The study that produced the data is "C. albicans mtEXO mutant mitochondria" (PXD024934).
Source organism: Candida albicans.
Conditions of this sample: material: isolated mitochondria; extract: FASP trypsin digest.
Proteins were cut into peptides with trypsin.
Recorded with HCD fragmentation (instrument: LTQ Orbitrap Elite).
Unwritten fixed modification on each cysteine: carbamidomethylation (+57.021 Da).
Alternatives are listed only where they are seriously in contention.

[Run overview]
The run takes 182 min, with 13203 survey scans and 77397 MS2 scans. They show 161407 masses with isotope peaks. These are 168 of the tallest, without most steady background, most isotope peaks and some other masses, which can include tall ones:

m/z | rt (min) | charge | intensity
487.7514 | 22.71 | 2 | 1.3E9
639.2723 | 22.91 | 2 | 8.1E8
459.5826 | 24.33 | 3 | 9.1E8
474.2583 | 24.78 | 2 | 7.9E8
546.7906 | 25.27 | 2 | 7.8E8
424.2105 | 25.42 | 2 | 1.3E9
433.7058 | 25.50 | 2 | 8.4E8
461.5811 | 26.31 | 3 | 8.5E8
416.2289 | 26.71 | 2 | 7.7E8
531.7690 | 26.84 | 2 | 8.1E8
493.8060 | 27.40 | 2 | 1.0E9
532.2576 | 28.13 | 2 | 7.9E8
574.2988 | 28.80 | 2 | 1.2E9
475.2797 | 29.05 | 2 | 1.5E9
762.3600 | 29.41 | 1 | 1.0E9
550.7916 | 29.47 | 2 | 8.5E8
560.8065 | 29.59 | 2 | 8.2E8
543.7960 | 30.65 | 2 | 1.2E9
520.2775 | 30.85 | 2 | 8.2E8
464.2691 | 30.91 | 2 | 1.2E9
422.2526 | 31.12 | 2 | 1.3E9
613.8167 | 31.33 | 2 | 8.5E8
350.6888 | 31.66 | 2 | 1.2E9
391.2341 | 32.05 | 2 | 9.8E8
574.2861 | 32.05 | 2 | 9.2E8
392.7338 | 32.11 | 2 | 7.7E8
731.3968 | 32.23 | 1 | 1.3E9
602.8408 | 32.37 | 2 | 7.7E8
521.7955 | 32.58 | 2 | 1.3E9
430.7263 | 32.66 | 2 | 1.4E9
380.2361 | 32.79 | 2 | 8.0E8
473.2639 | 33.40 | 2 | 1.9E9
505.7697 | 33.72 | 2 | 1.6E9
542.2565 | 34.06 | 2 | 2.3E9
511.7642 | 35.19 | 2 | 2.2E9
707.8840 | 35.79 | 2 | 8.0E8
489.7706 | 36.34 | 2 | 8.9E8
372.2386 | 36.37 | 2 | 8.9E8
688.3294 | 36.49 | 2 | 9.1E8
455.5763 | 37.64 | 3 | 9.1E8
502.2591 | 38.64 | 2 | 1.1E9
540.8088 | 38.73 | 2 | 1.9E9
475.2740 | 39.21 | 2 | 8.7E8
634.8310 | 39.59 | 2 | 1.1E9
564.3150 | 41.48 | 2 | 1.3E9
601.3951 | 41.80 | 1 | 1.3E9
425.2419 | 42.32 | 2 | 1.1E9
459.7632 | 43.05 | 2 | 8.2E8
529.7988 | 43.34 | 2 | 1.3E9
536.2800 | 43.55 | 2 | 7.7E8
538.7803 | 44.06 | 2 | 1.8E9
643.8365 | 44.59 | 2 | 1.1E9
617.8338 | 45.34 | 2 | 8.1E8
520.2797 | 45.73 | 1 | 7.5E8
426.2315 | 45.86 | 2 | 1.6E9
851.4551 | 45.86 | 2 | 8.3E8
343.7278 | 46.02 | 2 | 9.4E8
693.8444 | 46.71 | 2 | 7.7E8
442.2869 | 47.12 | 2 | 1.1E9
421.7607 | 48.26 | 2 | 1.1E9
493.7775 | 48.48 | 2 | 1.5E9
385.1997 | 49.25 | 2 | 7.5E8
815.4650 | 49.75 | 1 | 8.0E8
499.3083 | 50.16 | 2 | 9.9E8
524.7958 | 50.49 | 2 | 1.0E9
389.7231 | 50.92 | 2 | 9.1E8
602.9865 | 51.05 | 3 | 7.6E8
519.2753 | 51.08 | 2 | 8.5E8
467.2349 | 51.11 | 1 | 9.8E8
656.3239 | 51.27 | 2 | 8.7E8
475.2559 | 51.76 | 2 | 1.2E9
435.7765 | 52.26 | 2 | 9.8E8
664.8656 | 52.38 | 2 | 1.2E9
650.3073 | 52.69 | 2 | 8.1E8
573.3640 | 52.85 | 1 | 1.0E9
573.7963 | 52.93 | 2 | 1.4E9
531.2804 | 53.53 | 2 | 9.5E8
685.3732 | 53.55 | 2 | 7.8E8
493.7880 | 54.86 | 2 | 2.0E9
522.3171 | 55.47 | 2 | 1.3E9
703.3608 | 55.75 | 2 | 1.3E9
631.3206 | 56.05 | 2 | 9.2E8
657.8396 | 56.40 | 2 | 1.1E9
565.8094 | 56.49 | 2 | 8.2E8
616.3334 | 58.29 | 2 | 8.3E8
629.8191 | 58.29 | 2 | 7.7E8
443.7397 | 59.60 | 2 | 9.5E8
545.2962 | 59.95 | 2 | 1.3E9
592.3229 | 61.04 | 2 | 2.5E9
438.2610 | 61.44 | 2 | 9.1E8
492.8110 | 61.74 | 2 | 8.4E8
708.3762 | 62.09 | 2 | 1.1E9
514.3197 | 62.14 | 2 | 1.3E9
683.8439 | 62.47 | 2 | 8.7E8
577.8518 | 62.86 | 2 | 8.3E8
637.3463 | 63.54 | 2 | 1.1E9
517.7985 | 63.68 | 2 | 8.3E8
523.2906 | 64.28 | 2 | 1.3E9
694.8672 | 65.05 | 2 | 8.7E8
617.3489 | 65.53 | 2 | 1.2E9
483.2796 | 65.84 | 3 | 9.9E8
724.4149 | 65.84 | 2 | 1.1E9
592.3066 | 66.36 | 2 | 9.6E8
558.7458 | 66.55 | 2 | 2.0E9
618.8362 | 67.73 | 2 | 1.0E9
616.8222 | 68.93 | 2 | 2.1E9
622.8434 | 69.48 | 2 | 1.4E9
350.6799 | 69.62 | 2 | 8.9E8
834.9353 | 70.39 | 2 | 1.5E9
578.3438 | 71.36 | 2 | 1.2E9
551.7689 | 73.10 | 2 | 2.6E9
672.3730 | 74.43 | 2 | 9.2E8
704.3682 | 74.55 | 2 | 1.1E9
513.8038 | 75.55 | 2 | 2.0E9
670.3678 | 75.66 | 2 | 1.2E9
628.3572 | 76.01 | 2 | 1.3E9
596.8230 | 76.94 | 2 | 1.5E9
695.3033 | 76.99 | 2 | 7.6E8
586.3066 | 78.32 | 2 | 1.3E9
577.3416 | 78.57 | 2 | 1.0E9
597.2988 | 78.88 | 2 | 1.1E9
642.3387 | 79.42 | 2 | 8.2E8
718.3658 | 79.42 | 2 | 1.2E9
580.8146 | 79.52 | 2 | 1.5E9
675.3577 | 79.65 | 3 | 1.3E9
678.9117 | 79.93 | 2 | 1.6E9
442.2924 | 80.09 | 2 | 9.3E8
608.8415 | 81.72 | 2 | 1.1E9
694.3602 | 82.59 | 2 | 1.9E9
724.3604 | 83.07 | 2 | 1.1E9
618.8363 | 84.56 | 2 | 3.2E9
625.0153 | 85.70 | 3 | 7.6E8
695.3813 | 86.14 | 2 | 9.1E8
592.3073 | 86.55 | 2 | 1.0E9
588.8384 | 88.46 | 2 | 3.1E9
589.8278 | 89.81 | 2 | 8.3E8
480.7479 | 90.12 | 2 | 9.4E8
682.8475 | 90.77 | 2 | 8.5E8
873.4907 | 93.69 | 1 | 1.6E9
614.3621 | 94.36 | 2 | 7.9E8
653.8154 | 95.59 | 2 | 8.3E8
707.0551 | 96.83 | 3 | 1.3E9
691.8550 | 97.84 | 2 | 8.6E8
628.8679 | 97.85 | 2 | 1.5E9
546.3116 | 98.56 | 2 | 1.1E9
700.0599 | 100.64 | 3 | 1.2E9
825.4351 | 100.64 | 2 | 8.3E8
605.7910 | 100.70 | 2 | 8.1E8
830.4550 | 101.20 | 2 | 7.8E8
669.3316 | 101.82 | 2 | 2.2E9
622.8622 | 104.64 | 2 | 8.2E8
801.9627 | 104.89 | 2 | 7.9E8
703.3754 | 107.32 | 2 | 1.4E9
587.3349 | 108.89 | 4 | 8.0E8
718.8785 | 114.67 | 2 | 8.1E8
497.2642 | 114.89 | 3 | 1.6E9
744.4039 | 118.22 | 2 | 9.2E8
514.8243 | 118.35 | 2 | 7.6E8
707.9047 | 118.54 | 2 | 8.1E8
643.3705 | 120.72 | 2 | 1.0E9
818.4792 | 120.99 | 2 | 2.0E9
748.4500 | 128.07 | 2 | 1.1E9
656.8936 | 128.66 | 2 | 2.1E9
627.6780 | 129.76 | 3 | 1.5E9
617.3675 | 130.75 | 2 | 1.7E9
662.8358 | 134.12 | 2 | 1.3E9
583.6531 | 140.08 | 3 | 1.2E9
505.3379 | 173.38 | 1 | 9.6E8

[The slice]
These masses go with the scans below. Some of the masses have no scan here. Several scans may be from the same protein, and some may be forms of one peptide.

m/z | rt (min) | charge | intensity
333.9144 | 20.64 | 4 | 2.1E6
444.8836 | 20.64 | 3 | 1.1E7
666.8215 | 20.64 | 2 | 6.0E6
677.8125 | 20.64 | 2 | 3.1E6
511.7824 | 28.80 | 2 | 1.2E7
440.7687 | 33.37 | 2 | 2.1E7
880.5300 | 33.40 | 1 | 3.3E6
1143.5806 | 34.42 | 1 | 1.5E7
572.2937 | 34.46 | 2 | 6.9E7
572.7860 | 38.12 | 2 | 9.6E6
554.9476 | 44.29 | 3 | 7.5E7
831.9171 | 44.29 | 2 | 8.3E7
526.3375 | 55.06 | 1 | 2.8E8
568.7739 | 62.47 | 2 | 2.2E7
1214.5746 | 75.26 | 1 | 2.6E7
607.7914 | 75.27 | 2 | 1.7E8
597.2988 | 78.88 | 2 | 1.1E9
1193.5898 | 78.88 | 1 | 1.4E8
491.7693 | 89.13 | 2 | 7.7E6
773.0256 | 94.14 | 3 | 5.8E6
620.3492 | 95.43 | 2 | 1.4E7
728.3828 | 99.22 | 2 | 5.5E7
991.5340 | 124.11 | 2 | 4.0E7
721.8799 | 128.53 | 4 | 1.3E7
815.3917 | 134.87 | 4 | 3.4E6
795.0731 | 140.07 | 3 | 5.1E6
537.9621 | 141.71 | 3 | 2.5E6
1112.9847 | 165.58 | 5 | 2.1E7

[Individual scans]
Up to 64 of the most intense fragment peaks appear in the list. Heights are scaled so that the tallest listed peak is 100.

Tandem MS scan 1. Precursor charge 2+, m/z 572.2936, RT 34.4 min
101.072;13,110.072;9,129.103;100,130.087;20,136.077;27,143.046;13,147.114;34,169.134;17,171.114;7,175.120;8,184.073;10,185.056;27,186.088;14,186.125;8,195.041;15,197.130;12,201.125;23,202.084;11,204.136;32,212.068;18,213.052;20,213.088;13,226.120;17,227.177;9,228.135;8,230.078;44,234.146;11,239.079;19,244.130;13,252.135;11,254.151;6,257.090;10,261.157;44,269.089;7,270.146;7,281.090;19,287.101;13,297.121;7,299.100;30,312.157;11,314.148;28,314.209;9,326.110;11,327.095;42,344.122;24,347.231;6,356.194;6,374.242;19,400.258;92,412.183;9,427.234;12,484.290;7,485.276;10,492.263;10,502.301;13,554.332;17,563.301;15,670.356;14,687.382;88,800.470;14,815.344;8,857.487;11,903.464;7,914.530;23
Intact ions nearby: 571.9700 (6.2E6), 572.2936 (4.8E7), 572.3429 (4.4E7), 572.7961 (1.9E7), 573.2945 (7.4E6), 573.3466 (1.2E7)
Peaks accounted for: 101.072 Q immonium | 129.103 y1-H2O | 130.087 y1-NH3 | 147.114 y1 | 202.084 a2 | 212.068 b2-H2O | 213.052 b2-NH3 | 228.135 GGI internal | 230.078 b2 | 244.130 y2-NH3 | 261.157 y2 | 269.089 b3-H2O | 287.101 b3 | 314.148 GQQ internal | 326.110 b4-H2O | 327.095 b4-NH3 | 344.122 b4 | 356.194 QLN internal | 374.242 y3 | 427.234 IGQQ internal | 484.290 y4-H2O | 485.276 y4-NH3 | 502.301 y4 | 670.356 y6-NH3 | 687.382 y6 | 800.470 y7 | 857.487 y8
Proposed peptides: {"DNGGIGQQLNK": "confident"}
Source protein: Uncharacterized protein (NUO4, Q5A785)

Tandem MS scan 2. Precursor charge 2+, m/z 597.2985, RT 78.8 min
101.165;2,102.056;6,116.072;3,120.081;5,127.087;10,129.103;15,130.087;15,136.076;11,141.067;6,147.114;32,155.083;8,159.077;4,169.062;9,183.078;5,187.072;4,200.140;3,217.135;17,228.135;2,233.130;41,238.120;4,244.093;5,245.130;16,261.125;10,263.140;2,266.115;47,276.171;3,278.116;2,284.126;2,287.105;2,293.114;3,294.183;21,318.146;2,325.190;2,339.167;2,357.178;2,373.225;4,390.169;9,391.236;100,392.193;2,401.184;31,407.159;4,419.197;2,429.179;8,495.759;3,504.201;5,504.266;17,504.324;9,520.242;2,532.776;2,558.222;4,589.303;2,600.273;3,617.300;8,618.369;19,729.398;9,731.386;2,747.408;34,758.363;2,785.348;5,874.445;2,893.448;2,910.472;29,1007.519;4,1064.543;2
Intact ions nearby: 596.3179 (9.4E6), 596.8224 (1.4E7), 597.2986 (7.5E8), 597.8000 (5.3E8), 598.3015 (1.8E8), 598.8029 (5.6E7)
Peaks accounted for: 102.056 a1 | 120.081 F immonium | 127.087 GP-CO internal | 129.103 y1-H2O | 130.087 y1-NH3 | 136.076 Y immonium | 147.114 y1 | 155.083 GP internal | 159.077 a2 | 169.062 b2-H2O | 187.072 b2 | 200.140 NL-CO internal | 217.135 PF-CO internal | 228.135 NL internal | 233.130 PY-CO internal | 244.093 EN internal | 245.130 PF internal | 261.125 PY internal | 266.115 b3-H2O | 276.171 y2-H2O | 284.126 b3 | 293.114 YE internal | 294.183 y2 | 318.146 GPY internal | 325.190 NLP internal | 339.167 ENL-H2O internal | 357.178 ENL internal | 373.225 y3-H2O | 390.169 PYE internal | 391.236 y3 | 407.159 YEN internal | 429.179 b4-H2O | 504.266 y8 2+ | 504.324 y4 | 520.242 YENL internal | 532.776 y9 2+ | 558.222 b5-H2O | 617.300 PYENL internal | 618.369 y5 | 729.398 y6-H2O | 747.408 y6 | 785.348 b7-H2O | 893.448 y7-NH3 | 910.472 y7 | 1007.519 y8 | 1064.543 y9
Proposed peptides: {"EGPYENLPFK": "confident"}
Source protein: Cytochrome c oxidase subunit 8, mitochondrial (COX8, A0A1D8PHJ3)

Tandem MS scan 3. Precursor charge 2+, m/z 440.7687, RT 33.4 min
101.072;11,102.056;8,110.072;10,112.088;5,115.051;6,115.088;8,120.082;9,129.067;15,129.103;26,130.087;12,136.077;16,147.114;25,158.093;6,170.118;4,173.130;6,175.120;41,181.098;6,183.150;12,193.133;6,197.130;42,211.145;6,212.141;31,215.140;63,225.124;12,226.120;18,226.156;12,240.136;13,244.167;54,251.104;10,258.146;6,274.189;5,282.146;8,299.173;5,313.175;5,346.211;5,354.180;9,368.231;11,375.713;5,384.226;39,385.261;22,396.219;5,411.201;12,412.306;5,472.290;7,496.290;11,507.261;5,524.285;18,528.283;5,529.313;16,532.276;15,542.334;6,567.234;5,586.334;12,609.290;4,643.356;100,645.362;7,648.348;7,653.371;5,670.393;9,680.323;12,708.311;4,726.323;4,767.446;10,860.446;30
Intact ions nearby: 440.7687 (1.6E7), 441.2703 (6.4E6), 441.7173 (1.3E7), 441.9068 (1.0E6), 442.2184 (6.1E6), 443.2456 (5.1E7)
Peaks accounted for: 101.072 Q immonium | 129.103 y1-H2O | 130.087 y1-NH3 | 147.114 y1 | 183.150 a2 | 193.133 b2-H2O | 211.145 b2 | 226.156 y2-H2O | 244.167 y2 | 299.173 QGI internal | 354.180 PQQ internal | 375.713 y7-NH3 2+ | 384.226 y7 2+ | 411.201 PQQG internal | 496.290 a5 | 507.261 b5-NH3 | 524.285 b5 | 542.334 y5 | 653.371 y6-NH3 | 670.393 y6 | 767.446 y7
Proposed peptides: {"LPQQGIPK": "confident"}
Source protein: Glutamate--tRNA ligase, mitochondrial (CAALFM_CR03110WA, A0A1D8PSE8)

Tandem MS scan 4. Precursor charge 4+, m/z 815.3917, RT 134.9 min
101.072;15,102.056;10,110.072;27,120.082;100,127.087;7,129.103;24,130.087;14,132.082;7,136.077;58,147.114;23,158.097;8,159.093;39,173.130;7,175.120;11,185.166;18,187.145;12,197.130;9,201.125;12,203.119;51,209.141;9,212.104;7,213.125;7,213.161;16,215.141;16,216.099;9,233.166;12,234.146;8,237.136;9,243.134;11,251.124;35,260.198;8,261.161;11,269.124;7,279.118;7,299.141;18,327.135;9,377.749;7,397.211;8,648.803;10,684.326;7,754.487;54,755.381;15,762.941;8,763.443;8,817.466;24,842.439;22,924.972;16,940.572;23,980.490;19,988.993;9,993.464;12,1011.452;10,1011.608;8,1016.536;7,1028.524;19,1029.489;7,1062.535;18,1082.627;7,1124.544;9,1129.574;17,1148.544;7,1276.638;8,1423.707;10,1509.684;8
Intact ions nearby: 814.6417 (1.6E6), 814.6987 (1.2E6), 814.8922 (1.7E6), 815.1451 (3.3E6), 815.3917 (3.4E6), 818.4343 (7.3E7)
Peaks accounted for: 101.072 Q immonium | 102.056 E immonium | 110.072 H immonium | 120.082 F immonium | 129.103 y1-H2O | 130.087 y1-NH3 | 136.077 Y immonium | 147.114 y1 | 234.146 y2 | 251.124 a2 | 269.124 GPN internal | 279.118 b2 | 397.211 y3 | 1029.489 y8
Proposed peptides: {"FMGPNLTSIHEIETDHQYLFQEIDYSK with an M+3 precursor": "unlikely", "FMGPN[+0.9840]LTSIHEIETDHQYLFQEIDYSK with an M+2 precursor": "unlikely", "FMGPNLTSIHEIETDHQ[+0.9840]YLFQEIDYSK with an M+2 precursor": "unlikely"}
Deamidation and a 13C precursor both add about 1 Da.
Source protein: Glutamate--tRNA ligase, mitochondrial (CAALFM_CR03110WA, A0A1D8PSE8), if the peptide is right

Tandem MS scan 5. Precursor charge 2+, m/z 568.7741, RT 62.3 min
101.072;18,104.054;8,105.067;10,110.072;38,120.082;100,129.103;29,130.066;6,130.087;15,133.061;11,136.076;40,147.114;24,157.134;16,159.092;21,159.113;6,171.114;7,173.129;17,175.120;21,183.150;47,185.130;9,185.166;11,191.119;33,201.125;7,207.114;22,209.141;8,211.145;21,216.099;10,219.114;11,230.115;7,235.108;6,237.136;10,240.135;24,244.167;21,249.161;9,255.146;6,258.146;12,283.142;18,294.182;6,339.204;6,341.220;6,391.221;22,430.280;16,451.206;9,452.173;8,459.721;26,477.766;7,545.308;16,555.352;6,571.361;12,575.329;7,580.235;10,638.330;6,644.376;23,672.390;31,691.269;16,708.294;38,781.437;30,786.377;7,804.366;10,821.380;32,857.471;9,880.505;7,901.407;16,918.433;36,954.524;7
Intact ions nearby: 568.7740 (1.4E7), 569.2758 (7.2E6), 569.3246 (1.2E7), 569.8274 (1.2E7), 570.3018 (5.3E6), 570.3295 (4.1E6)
Peaks accounted for: 101.072 Q immonium | 120.082 F immonium | 133.061 y1 | 191.119 a2 | 219.114 b2 | 339.204 PLQ internal | 452.173 y4 | 580.235 y5 | 691.269 y6-NH3 | 708.294 y6 | 821.380 y7 | 901.407 y8-NH3 | 918.433 y8
Proposed peptides: {"FAPLQQPAEN, carrying a sodium ion in place of a proton (+21.982 Da) at an undetermined site": "probable"}
Source protein: Uncharacterized protein (NUO4, Q5A785)

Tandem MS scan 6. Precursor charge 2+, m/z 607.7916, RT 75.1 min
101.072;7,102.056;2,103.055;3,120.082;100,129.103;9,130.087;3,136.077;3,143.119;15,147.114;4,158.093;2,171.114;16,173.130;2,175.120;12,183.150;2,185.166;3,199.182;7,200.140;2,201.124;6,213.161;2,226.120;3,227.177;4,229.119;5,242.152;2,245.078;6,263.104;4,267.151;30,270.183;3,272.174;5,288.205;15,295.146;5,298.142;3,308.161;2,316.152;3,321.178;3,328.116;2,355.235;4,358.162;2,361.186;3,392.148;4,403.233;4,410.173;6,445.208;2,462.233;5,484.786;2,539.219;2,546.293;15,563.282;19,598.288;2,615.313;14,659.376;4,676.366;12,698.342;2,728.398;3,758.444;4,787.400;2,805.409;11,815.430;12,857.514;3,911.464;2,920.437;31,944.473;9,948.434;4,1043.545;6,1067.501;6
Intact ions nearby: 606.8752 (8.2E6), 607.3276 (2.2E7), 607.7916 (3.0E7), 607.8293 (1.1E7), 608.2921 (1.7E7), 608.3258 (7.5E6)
Peaks accounted for: 102.056 E immonium | 120.082 F immonium | 158.093 y1-NH3 | 175.120 y1 | 245.078 DE internal | 263.104 FD internal | 267.151 a2 | 295.146 b2 | 358.162 DEI internal | 361.186 y3 | 392.148 FDE internal | 410.173 b3 | 445.208 y4-NH3 | 462.233 y4 | 539.219 b4 | 563.282 y5 | 676.366 y6 | 787.400 y7-H2O | 805.409 y7 | 920.437 y8 | 1067.501 y9
Proposed peptides: {"FFDEITTGER": "confident"}
Source protein: Uncharacterized protein (NUO4, Q5A785)
Likely also present: AVVESLPDDLR (2+), giving 171.114 b2 | 270.183 b3 | 288.205 y2 | 403.233 y3 | 615.313 y5 | 728.398 y6 | 815.430 y7 | 944.473 y8 | 1043.545 y9

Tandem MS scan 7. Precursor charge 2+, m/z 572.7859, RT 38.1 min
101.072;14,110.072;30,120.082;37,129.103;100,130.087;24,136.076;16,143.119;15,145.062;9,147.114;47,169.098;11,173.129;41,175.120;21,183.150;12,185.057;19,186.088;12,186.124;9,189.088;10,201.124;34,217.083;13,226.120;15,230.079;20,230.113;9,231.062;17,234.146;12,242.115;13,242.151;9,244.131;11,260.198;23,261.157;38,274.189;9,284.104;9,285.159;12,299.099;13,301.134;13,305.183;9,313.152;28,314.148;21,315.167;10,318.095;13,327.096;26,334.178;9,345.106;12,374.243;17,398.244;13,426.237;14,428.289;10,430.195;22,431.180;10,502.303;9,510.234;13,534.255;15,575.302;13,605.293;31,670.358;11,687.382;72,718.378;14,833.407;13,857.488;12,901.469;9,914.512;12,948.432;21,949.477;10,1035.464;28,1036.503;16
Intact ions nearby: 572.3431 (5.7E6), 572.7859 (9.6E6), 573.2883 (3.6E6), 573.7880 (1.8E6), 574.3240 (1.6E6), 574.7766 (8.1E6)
Relative to scan 1, this peptide measures about 0.98 Da heavier. Recurring here: that scan's y1, y2, y3, y4, y6 and y8. Shifted by that mass: that scan's b2 to 231.062, b4 to 345.106.
Peaks accounted for: 101.072 Q immonium | 129.103 y1-H2O | 130.087 y1-NH3 | 147.114 y1 | 230.079 N[+0.9840]GG internal | 231.062 b2 | 244.131 y2-NH3 | 261.157 y2 | 285.159 GGIG internal | 314.148 GQQ internal | 327.096 b4-H2O | 345.106 b4 | 374.243 y3 | 502.303 y4 | 670.358 y6-NH3 | 687.382 y6 | 857.488 y8 | 914.512 y9
Proposed peptides: {"DN[+0.9840]GGIGQQLNK": "confident"}
Source protein: Uncharacterized protein (NUO4, Q5A785)

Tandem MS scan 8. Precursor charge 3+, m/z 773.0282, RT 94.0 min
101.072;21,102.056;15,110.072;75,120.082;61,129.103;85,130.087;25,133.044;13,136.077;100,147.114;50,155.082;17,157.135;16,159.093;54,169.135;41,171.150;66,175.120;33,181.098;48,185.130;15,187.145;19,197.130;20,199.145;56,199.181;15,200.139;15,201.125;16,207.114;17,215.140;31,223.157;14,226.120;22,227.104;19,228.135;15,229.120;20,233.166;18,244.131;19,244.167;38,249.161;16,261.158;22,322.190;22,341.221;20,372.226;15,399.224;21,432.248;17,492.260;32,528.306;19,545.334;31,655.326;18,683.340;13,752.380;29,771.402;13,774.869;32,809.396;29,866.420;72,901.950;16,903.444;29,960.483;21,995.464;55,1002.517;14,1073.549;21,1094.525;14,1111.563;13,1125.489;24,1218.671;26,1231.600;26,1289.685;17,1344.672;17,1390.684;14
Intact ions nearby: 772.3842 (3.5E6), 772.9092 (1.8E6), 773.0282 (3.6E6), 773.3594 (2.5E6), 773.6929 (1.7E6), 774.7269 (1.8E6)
Peaks accounted for: 102.056 E immonium | 110.072 H immonium | 133.044 C(cam) immonium | 136.077 Y immonium | 159.093 W immonium | 175.120 y1 | 492.260 y4 | 655.326 y5 | 752.380 y6 | 809.396 y7 | 866.420 y8 | 995.464 y9 | 1094.525 y10 | 1125.489 b9
Proposed peptides: {"WCNLHIDEGPVEGGPYGPYR with an M+1 precursor": "probable"}
Source protein: Glutamate--tRNA ligase, mitochondrial (CAALFM_CR03110WA, A0A1D8PSE8)

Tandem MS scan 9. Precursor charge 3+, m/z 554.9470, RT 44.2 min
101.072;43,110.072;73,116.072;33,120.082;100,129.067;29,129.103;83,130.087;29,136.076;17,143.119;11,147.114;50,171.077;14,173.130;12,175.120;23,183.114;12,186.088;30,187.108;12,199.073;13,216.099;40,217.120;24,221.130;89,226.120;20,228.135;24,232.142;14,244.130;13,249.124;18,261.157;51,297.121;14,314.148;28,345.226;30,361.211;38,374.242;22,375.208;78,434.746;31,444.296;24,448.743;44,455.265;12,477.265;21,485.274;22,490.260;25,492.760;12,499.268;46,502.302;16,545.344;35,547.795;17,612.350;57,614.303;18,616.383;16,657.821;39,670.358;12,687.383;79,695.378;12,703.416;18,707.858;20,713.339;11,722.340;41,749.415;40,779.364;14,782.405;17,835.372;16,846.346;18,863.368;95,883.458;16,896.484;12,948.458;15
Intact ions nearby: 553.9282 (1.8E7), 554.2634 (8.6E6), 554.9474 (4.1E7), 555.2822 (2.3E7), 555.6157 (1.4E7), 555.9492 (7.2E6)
Relative to scan 1, the neutral mass is about 519.25 Da heavier. Shared peaks include that scan's y1, y2, y3, y4 and y6. Moved by the same mass: scan 1's b4 to 863.368 (b8 here).
Peaks accounted for: 101.072 Q immonium | 120.082 F immonium | 129.103 y1-H2O | 130.087 y1-NH3 | 147.114 y1 | 221.130 a2 | 228.135 GGI internal | 244.130 y2-NH3 | 249.124 b2 | 261.157 y2 | 314.148 GQQ internal | 374.242 y3 | 485.274 y4-NH3 | 502.302 y4 | 670.358 y6-NH3 | 687.383 y6 | 707.858 y13 2+ | 835.372 a8 | 846.346 b8-NH3 | 863.368 b8
Proposed peptides: {"TFDRDNGGIGQQLNK": "confident"}
Source protein: Uncharacterized protein (NUO4, Q5A785)

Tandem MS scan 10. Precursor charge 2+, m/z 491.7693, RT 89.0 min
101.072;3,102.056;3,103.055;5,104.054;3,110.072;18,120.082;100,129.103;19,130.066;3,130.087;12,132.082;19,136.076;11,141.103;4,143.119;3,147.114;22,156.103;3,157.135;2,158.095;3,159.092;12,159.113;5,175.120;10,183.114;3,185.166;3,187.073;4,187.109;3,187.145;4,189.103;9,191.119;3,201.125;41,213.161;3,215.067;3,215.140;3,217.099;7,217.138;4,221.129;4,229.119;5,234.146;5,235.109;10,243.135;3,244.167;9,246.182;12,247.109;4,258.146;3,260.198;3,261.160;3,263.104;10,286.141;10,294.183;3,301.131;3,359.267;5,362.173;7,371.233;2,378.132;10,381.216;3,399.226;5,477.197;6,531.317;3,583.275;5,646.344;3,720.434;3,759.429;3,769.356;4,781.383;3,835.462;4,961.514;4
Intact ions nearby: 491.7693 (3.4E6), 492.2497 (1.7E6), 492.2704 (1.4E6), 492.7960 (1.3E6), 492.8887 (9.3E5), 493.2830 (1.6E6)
Peaks accounted for: 120.082 F immonium | 129.103 y1-H2O | 130.087 y1-NH3 | 147.114 y1 | 235.109 a2 | 246.182 y2 | 263.104 b2 | 359.267 y3 | 362.173 DFV internal | 378.132 b3 | 477.197 DDFV internal | 720.434 y6 | 835.462 y7
Proposed peptides: {"FDDFVIVK": "confident"}
Source protein: Glutamate--tRNA ligase, mitochondrial (CAALFM_CR03110WA, A0A1D8PSE8)

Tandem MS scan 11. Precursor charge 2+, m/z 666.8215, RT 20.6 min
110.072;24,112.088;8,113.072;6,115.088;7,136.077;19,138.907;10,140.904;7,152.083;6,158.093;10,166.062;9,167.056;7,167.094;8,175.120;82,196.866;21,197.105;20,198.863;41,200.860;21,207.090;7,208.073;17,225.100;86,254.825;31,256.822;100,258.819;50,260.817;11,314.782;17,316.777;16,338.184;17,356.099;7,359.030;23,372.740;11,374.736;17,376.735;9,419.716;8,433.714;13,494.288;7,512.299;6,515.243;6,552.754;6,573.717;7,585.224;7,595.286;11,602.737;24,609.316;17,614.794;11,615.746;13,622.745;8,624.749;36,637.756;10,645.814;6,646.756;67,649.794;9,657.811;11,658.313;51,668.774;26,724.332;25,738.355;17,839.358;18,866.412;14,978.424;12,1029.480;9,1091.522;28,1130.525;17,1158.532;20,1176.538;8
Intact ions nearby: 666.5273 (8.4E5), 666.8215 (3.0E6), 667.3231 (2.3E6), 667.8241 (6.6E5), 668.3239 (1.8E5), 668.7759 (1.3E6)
Peaks accounted for: 110.072 H immonium | 112.088 R-NH3 immonium | 136.077 Y immonium | 158.093 y1-NH3 | 175.120 y1 | 197.105 a2 | 207.090 b2-H2O | 225.100 b2 | 338.184 b3 | 433.714 b7 2+ | 494.288 b4 | 515.243 b8 2+ | 595.286 y4 | 609.316 b5 | 614.794 y9-NH3 2+ | 657.811 precursor-H2O 2+ | 658.313 precursor-NH3 2+ | 724.332 y5 | 738.355 b6 | 839.358 y6 | 866.412 b7 | 978.424 y7-NH3 | 1029.480 b8 | 1091.522 y8-NH3 | 1130.525 a9 | 1158.532 b9
Proposed peptides: {"SHLRDEQYER": "confident"}
Source protein: Uncharacterized protein (NUO4, Q5A785)

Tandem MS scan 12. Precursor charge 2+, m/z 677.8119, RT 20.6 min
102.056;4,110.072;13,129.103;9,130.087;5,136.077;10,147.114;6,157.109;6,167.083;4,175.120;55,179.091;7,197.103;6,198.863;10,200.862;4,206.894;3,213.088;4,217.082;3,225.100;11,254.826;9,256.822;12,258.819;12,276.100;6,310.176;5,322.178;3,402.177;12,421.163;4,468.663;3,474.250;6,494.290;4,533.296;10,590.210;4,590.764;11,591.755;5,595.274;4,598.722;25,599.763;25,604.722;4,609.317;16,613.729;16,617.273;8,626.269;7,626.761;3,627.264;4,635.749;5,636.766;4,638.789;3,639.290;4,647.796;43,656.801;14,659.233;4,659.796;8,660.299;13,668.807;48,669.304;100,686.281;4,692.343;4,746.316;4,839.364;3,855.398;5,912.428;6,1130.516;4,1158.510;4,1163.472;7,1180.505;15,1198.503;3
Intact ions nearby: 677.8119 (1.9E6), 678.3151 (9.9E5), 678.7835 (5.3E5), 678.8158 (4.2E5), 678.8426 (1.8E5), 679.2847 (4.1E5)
Relative to scan 11, this peptide measures about 21.98 Da heavier. The peaks in common include scan 11's b2, b4, b5 and y1. Moved by the same mass: scan 11's b9 to 1180.505, y4 to 617.273, y5 to 746.316.
Peaks accounted for: 102.056 E immonium | 110.072 H immonium | 136.077 Y immonium | 157.109 y1-H2O | 175.120 y1 | 197.103 a2 | 225.100 b2 | 494.290 b4 | 590.764 b9 2+ | 609.317 b5 | 617.273 y4 | 668.807 precursor-H2O 2+ | 669.304 precursor-NH3 2+ | 746.316 y5 | 1130.516 y8 | 1163.472 b9-NH3 | 1180.505 b9
Proposed peptides: {"SHLRDEQYER and a sodium ion in place of a proton (+21.982 Da), position not fixed by the fragments": "probable"}
Source protein: Uncharacterized protein (NUO4, Q5A785)

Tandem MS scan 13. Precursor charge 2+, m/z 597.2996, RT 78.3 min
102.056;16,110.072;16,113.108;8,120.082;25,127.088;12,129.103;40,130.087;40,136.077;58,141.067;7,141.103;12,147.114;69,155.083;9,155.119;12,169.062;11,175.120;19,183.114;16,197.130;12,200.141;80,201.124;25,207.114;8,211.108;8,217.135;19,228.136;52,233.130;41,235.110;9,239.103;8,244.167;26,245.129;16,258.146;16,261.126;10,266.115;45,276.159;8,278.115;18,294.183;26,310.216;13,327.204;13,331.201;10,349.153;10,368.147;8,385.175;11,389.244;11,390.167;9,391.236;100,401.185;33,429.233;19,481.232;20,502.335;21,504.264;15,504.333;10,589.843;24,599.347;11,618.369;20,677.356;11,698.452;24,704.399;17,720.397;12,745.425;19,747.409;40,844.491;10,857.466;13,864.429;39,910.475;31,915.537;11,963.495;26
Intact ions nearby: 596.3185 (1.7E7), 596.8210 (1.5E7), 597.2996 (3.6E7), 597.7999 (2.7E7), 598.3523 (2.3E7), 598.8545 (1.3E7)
Same precursor as scan 2. The peaks in common include that scan's y1, y2, y3, y5, y6, y7 and y8 2+.
Peaks accounted for: 102.056 a1 | 120.082 F immonium | 129.103 y1-H2O | 130.087 y1-NH3 | 136.077 Y immonium | 147.114 y1 | 169.062 b2-H2O | 266.115 b3-H2O | 294.183 y2 | 390.167 PYE internal | 391.236 y3 | 504.264 y8 2+ | 618.369 y5 | 747.409 y6 | 910.475 y7
Proposed peptides: {"EGPYENLPFK": "confident"}
Source protein: Cytochrome c oxidase subunit 8, mitochondrial (COX8, A0A1D8PHJ3)
Likely also present: YNAVEILQSR (2+), giving 175.120 y1 | 278.115 b2 | 349.153 b3 | 745.425 y6 | 844.491 y7 | 915.537 y8

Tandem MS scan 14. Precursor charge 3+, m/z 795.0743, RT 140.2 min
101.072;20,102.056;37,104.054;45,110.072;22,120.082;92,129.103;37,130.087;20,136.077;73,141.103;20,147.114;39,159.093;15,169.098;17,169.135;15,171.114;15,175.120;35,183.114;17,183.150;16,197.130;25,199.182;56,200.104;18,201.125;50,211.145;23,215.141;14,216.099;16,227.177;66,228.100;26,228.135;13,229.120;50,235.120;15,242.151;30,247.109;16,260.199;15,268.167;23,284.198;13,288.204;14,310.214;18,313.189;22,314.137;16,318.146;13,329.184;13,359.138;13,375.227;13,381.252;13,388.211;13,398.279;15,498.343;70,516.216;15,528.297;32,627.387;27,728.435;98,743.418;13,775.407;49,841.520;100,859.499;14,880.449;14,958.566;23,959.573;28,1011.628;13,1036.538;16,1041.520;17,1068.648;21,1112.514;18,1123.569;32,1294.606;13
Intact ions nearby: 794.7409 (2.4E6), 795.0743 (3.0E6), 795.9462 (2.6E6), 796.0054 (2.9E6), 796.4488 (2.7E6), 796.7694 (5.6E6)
Peaks accounted for: 102.056 E immonium | 110.072 H immonium | 120.082 F immonium | 129.103 y1-H2O | 130.087 y1-NH3 | 136.077 Y immonium | 147.114 y1 | 528.297 y4 | 1041.520 b10-NH3 | 1112.514 y8
Proposed peptides: {"KLESAEGLETLVEEYYPHFK with an M+1 precursor": "possible", "LNNWNNTNKKANRPSPLCNK": "unlikely"}
More than one peptide fits the precursor and some of the fragments.
Source protein: Glutamate--tRNA ligase, mitochondrial (CAALFM_CR03110WA, A0A1D8PSE8), if the peptide is right

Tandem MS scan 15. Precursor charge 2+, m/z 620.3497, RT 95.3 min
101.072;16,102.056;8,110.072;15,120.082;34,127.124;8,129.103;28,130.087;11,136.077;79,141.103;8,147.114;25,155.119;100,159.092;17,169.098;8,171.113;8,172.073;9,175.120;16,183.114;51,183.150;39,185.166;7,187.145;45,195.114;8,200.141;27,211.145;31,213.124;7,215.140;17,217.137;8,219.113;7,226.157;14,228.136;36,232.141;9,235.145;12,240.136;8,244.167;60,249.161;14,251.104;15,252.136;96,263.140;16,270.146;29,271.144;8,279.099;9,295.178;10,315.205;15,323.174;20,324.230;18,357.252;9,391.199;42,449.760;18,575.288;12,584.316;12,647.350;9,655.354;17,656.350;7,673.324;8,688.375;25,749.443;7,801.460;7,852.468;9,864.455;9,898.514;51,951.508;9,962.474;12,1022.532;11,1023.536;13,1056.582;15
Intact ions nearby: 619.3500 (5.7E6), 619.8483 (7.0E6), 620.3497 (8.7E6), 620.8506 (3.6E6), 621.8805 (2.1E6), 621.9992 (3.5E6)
Peaks accounted for: no assignments
Proposed peptides: none found

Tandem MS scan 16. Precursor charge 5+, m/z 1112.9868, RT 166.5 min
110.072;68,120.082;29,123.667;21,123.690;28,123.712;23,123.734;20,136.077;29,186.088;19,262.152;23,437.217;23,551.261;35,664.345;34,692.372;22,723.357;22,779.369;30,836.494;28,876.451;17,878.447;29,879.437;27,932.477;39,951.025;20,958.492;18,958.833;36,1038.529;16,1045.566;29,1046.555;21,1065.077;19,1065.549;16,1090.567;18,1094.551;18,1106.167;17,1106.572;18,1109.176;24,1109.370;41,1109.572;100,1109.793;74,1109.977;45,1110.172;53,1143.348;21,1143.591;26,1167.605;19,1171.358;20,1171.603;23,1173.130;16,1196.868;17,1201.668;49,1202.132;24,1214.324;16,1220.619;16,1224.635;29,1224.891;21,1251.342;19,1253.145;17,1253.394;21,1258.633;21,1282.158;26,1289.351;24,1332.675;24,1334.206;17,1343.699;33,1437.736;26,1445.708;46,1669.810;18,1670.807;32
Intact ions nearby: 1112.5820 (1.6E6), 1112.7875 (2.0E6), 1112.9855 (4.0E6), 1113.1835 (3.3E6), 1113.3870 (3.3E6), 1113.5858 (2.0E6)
Peaks accounted for: no assignments
Proposed peptides: unknown

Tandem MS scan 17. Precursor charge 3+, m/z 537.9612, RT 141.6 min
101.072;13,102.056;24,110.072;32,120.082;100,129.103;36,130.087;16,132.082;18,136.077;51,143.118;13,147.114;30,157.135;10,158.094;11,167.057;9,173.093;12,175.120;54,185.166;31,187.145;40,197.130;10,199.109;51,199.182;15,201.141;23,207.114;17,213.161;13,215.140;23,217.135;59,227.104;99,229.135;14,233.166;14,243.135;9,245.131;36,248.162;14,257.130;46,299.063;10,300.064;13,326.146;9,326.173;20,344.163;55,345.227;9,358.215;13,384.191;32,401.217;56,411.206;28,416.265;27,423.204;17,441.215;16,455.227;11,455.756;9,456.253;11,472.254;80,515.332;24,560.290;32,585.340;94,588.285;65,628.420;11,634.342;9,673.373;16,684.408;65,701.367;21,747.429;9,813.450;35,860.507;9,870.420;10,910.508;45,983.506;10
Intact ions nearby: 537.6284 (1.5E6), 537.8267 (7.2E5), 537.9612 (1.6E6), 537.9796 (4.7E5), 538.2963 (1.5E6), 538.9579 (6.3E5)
Peaks accounted for: no assignments
Proposed peptides: no reliable match

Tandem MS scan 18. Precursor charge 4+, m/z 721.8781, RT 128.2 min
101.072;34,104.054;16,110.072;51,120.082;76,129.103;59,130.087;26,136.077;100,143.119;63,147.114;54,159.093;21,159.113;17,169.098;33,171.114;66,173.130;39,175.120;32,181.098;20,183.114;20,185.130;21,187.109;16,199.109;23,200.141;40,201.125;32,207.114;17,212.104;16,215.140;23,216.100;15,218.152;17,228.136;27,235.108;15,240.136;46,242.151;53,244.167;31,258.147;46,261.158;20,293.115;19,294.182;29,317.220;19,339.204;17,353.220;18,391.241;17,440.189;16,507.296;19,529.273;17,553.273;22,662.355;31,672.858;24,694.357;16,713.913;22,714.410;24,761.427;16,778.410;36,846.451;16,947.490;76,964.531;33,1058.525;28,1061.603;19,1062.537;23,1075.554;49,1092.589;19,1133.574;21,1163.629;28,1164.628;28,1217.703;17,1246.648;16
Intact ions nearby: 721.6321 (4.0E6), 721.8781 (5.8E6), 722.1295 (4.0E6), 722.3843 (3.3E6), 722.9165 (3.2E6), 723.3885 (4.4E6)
Peaks accounted for: 101.072 Q immonium | 110.072 H immonium | 120.082 F immonium | 129.103 y1-H2O | 130.087 y1-NH3 | 136.077 Y immonium | 147.114 y1 | 159.113 y3 2+ | 169.098 b2-H2O | 187.109 b2 | 240.136 b3-H2O | 258.147 b3 | 317.220 y3 | 440.189 PNNN internal | 553.273 PNNNL internal | 694.357 y13 2+ | 778.410 y15 2+ | 1163.629 y11 | 1164.628 y11 13C
Proposed peptides: {"VSAYELPNNNLIPAHSPFGNQFGVGIK with an M+1 precursor": "likely", "VSAYELPNN[+0.9840]NLIPAHSPFGNQFGVGIK": "unlikely", "VSAYELPNNN[+0.9840]LIPAHSPFGNQFGVGIK": "unlikely", "VSAYELPN[+0.9840]NNLIPAHSPFGNQFGVGIK": "unlikely"}
Deamidation and a 13C precursor both add about 1 Da.
Source protein: Uncharacterized protein (NUO4, Q5A785)

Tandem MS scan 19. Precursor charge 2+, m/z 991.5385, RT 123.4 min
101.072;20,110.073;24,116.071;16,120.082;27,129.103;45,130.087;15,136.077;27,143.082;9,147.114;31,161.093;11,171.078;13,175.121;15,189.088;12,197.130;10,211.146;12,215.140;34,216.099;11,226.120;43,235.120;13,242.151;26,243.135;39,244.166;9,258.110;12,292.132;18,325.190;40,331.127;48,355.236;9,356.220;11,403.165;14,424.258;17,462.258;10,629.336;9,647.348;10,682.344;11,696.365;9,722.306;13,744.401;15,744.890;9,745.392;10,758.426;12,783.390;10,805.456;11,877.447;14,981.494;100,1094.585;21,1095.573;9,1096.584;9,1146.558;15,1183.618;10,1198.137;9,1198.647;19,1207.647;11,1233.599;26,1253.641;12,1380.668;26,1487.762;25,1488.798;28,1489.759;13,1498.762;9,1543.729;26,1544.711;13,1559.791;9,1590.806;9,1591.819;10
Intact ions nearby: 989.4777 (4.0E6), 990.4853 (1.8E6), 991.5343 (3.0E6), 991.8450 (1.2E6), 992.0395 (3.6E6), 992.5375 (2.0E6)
Peaks accounted for: 101.072 Q immonium | 129.103 y1-H2O | 130.087 y1-NH3 | 136.077 Y immonium | 147.114 y1 | 215.140 a2 | 243.135 b2 | 355.236 LIQ internal | 356.220 b3 | 462.258 y4 | 629.336 b5-H2O | 647.348 b5 | 682.344 y6 | 783.390 y7 | 981.494 y9 | 1094.585 y10 | 1207.647 y11 | 1498.762 y13 | 1590.806 b14-NH3 | 1591.819 b14-NH3 13C
Proposed peptides: {"ELIQYQLIPTTGYSDLK": "probable"}
Source protein: DNA replication initiation factor (CDC45, A0A1D8PTJ5)

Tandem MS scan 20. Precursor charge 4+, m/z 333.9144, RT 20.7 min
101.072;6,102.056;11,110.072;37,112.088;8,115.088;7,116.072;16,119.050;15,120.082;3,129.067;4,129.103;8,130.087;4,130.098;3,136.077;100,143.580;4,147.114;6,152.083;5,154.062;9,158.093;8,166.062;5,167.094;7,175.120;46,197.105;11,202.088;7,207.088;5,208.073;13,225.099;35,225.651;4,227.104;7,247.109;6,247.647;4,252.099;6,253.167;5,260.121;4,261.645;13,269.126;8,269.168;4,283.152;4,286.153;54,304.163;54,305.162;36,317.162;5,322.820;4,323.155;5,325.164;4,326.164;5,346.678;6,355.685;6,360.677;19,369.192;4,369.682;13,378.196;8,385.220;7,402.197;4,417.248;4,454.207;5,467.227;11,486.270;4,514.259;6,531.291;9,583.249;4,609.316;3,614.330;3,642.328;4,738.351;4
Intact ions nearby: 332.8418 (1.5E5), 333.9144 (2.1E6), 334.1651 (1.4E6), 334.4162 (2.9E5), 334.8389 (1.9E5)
Same neutral mass as scan 11, in a different charge state and at about the same time. Shared peaks include scan 11's b2, b5, b6 and y1.
Peaks accounted for: 101.072 Q immonium | 102.056 E immonium | 110.072 H immonium | 112.088 R-NH3 immonium | 136.077 Y immonium | 143.580 y2-H2O 2+ | 158.093 y1-NH3 | 175.120 y1 | 197.105 a2 | 207.088 b2-H2O | 225.099 b2 | 247.647 b4 2+ | 286.153 y2-H2O | 304.163 y2 | 305.162 b5 2+ | 360.677 b6-H2O 2+ | 369.682 b6 2+ | 385.220 LRD internal | 467.227 y3 | 609.316 b5 | 738.351 b6
Proposed peptides: {"SHLRDEQYER": "confident"}
Source protein: Uncharacterized protein (NUO4, Q5A785)

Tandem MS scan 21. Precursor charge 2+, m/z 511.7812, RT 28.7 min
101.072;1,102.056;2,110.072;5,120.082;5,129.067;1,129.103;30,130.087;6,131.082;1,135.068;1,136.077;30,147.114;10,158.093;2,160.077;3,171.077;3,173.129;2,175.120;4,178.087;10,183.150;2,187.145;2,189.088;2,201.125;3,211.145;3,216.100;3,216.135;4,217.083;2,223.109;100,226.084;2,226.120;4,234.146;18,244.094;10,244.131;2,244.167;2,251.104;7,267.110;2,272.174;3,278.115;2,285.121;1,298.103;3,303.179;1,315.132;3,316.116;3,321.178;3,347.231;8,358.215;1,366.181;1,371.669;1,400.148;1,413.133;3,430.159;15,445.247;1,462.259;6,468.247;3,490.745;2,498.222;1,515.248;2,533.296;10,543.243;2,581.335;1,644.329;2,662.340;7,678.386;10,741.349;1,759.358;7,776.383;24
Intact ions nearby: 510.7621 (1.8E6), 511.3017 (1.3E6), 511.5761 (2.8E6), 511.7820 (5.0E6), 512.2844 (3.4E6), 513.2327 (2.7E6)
Peaks accounted for: 120.082 F immonium | 129.103 y1-H2O | 130.087 y1-NH3 | 147.114 y1 | 189.088 a2 | 216.135 y2-H2O | 217.083 b2 | 234.146 y2 | 321.178 y3 | 468.247 y4 | 581.335 y5 | 678.386 y6
Proposed peptides: {"TDKPLFSSK": "probable"}
Source protein: Uncharacterized protein (NUO4, Q5A785)

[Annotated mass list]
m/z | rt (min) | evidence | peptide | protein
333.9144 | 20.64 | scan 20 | SHLRDEQYER | NUO4
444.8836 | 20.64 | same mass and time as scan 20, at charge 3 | SHLRDEQYER | NUO4
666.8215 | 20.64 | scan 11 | SHLRDEQYER | NUO4
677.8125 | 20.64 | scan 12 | SHLRDEQYER and a sodium ion in place of a proton (+21.982 Da), position not fixed by the fragments | NUO4
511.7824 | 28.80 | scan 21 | TDKPLFSSK | NUO4
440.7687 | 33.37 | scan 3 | LPQQGIPK | Glutamate--tRNA ligase, mitochondrial (A0A1D8PSE8)
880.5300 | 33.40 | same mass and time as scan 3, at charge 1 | LPQQGIPK | Glutamate--tRNA ligase, mitochondrial (A0A1D8PSE8)
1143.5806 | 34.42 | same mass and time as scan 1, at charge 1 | DNGGIGQQLNK | NUO4
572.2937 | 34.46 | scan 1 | DNGGIGQQLNK | NUO4
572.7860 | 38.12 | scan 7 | DN[+0.9840]GGIGQQLNK | NUO4
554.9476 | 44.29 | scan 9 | TFDRDNGGIGQQLNK | NUO4
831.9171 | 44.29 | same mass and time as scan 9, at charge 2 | TFDRDNGGIGQQLNK | NUO4
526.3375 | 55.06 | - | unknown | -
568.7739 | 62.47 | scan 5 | FAPLQQPAEN plus a sodium ion in place of a proton (+21.982 Da), site not determined | NUO4
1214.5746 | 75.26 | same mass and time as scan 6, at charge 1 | FFDEITTGER | NUO4
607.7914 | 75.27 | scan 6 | FFDEITTGER | NUO4
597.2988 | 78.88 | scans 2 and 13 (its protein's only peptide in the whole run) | EGPYENLPFK | COX8 (rests on one peptide)
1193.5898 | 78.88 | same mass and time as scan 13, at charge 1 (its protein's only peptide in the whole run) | EGPYENLPFK | COX8 (rests on one peptide)
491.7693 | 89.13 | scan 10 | FDDFVIVK | Glutamate--tRNA ligase, mitochondrial (A0A1D8PSE8)
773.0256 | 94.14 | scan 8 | WCNLHIDEGPVEGGPYGPYR with an M+1 precursor | Glutamate--tRNA ligase, mitochondrial (A0A1D8PSE8)
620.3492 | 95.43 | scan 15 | unknown | -
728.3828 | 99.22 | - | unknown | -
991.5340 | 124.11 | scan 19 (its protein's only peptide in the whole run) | ELIQYQLIPTTGYSDLK | CDC45 (rests on one peptide)
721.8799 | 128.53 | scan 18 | VSAYELPNNNLIPAHSPFGNQFGVGIK with an M+1 precursor (uncertain) | NUO4
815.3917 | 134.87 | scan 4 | FMGPNLTSIHEIETDHQYLFQEIDYSK with an M+3 precursor (only a guess) | Glutamate--tRNA ligase, mitochondrial (A0A1D8PSE8), if the peptide is right
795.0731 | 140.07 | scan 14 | KLESAEGLETLVEEYYPHFK with an M+1 precursor (only a guess) | Glutamate--tRNA ligase, mitochondrial (A0A1D8PSE8), if the peptide is right
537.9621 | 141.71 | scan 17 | unknown | -
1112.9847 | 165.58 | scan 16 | unknown | -

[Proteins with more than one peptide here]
- Scans 1, 5, 6, 7, 9, 11, 12, 18, 20 and 21: 7 peptides of Uncharacterized protein (NUO4, Q5A785). These scans cover residues 65-93, 102-143 and 157-166 of its 166 residues.
- Scans 3, 8 and 10: 3 peptides of Glutamate--tRNA ligase, mitochondrial (CAALFM_CR03110WA, A0A1D8PSE8). These scans cover residues 100-119, 217-224 and 458-465 of its 509 residues. Scans 4 and 14 may belong here too.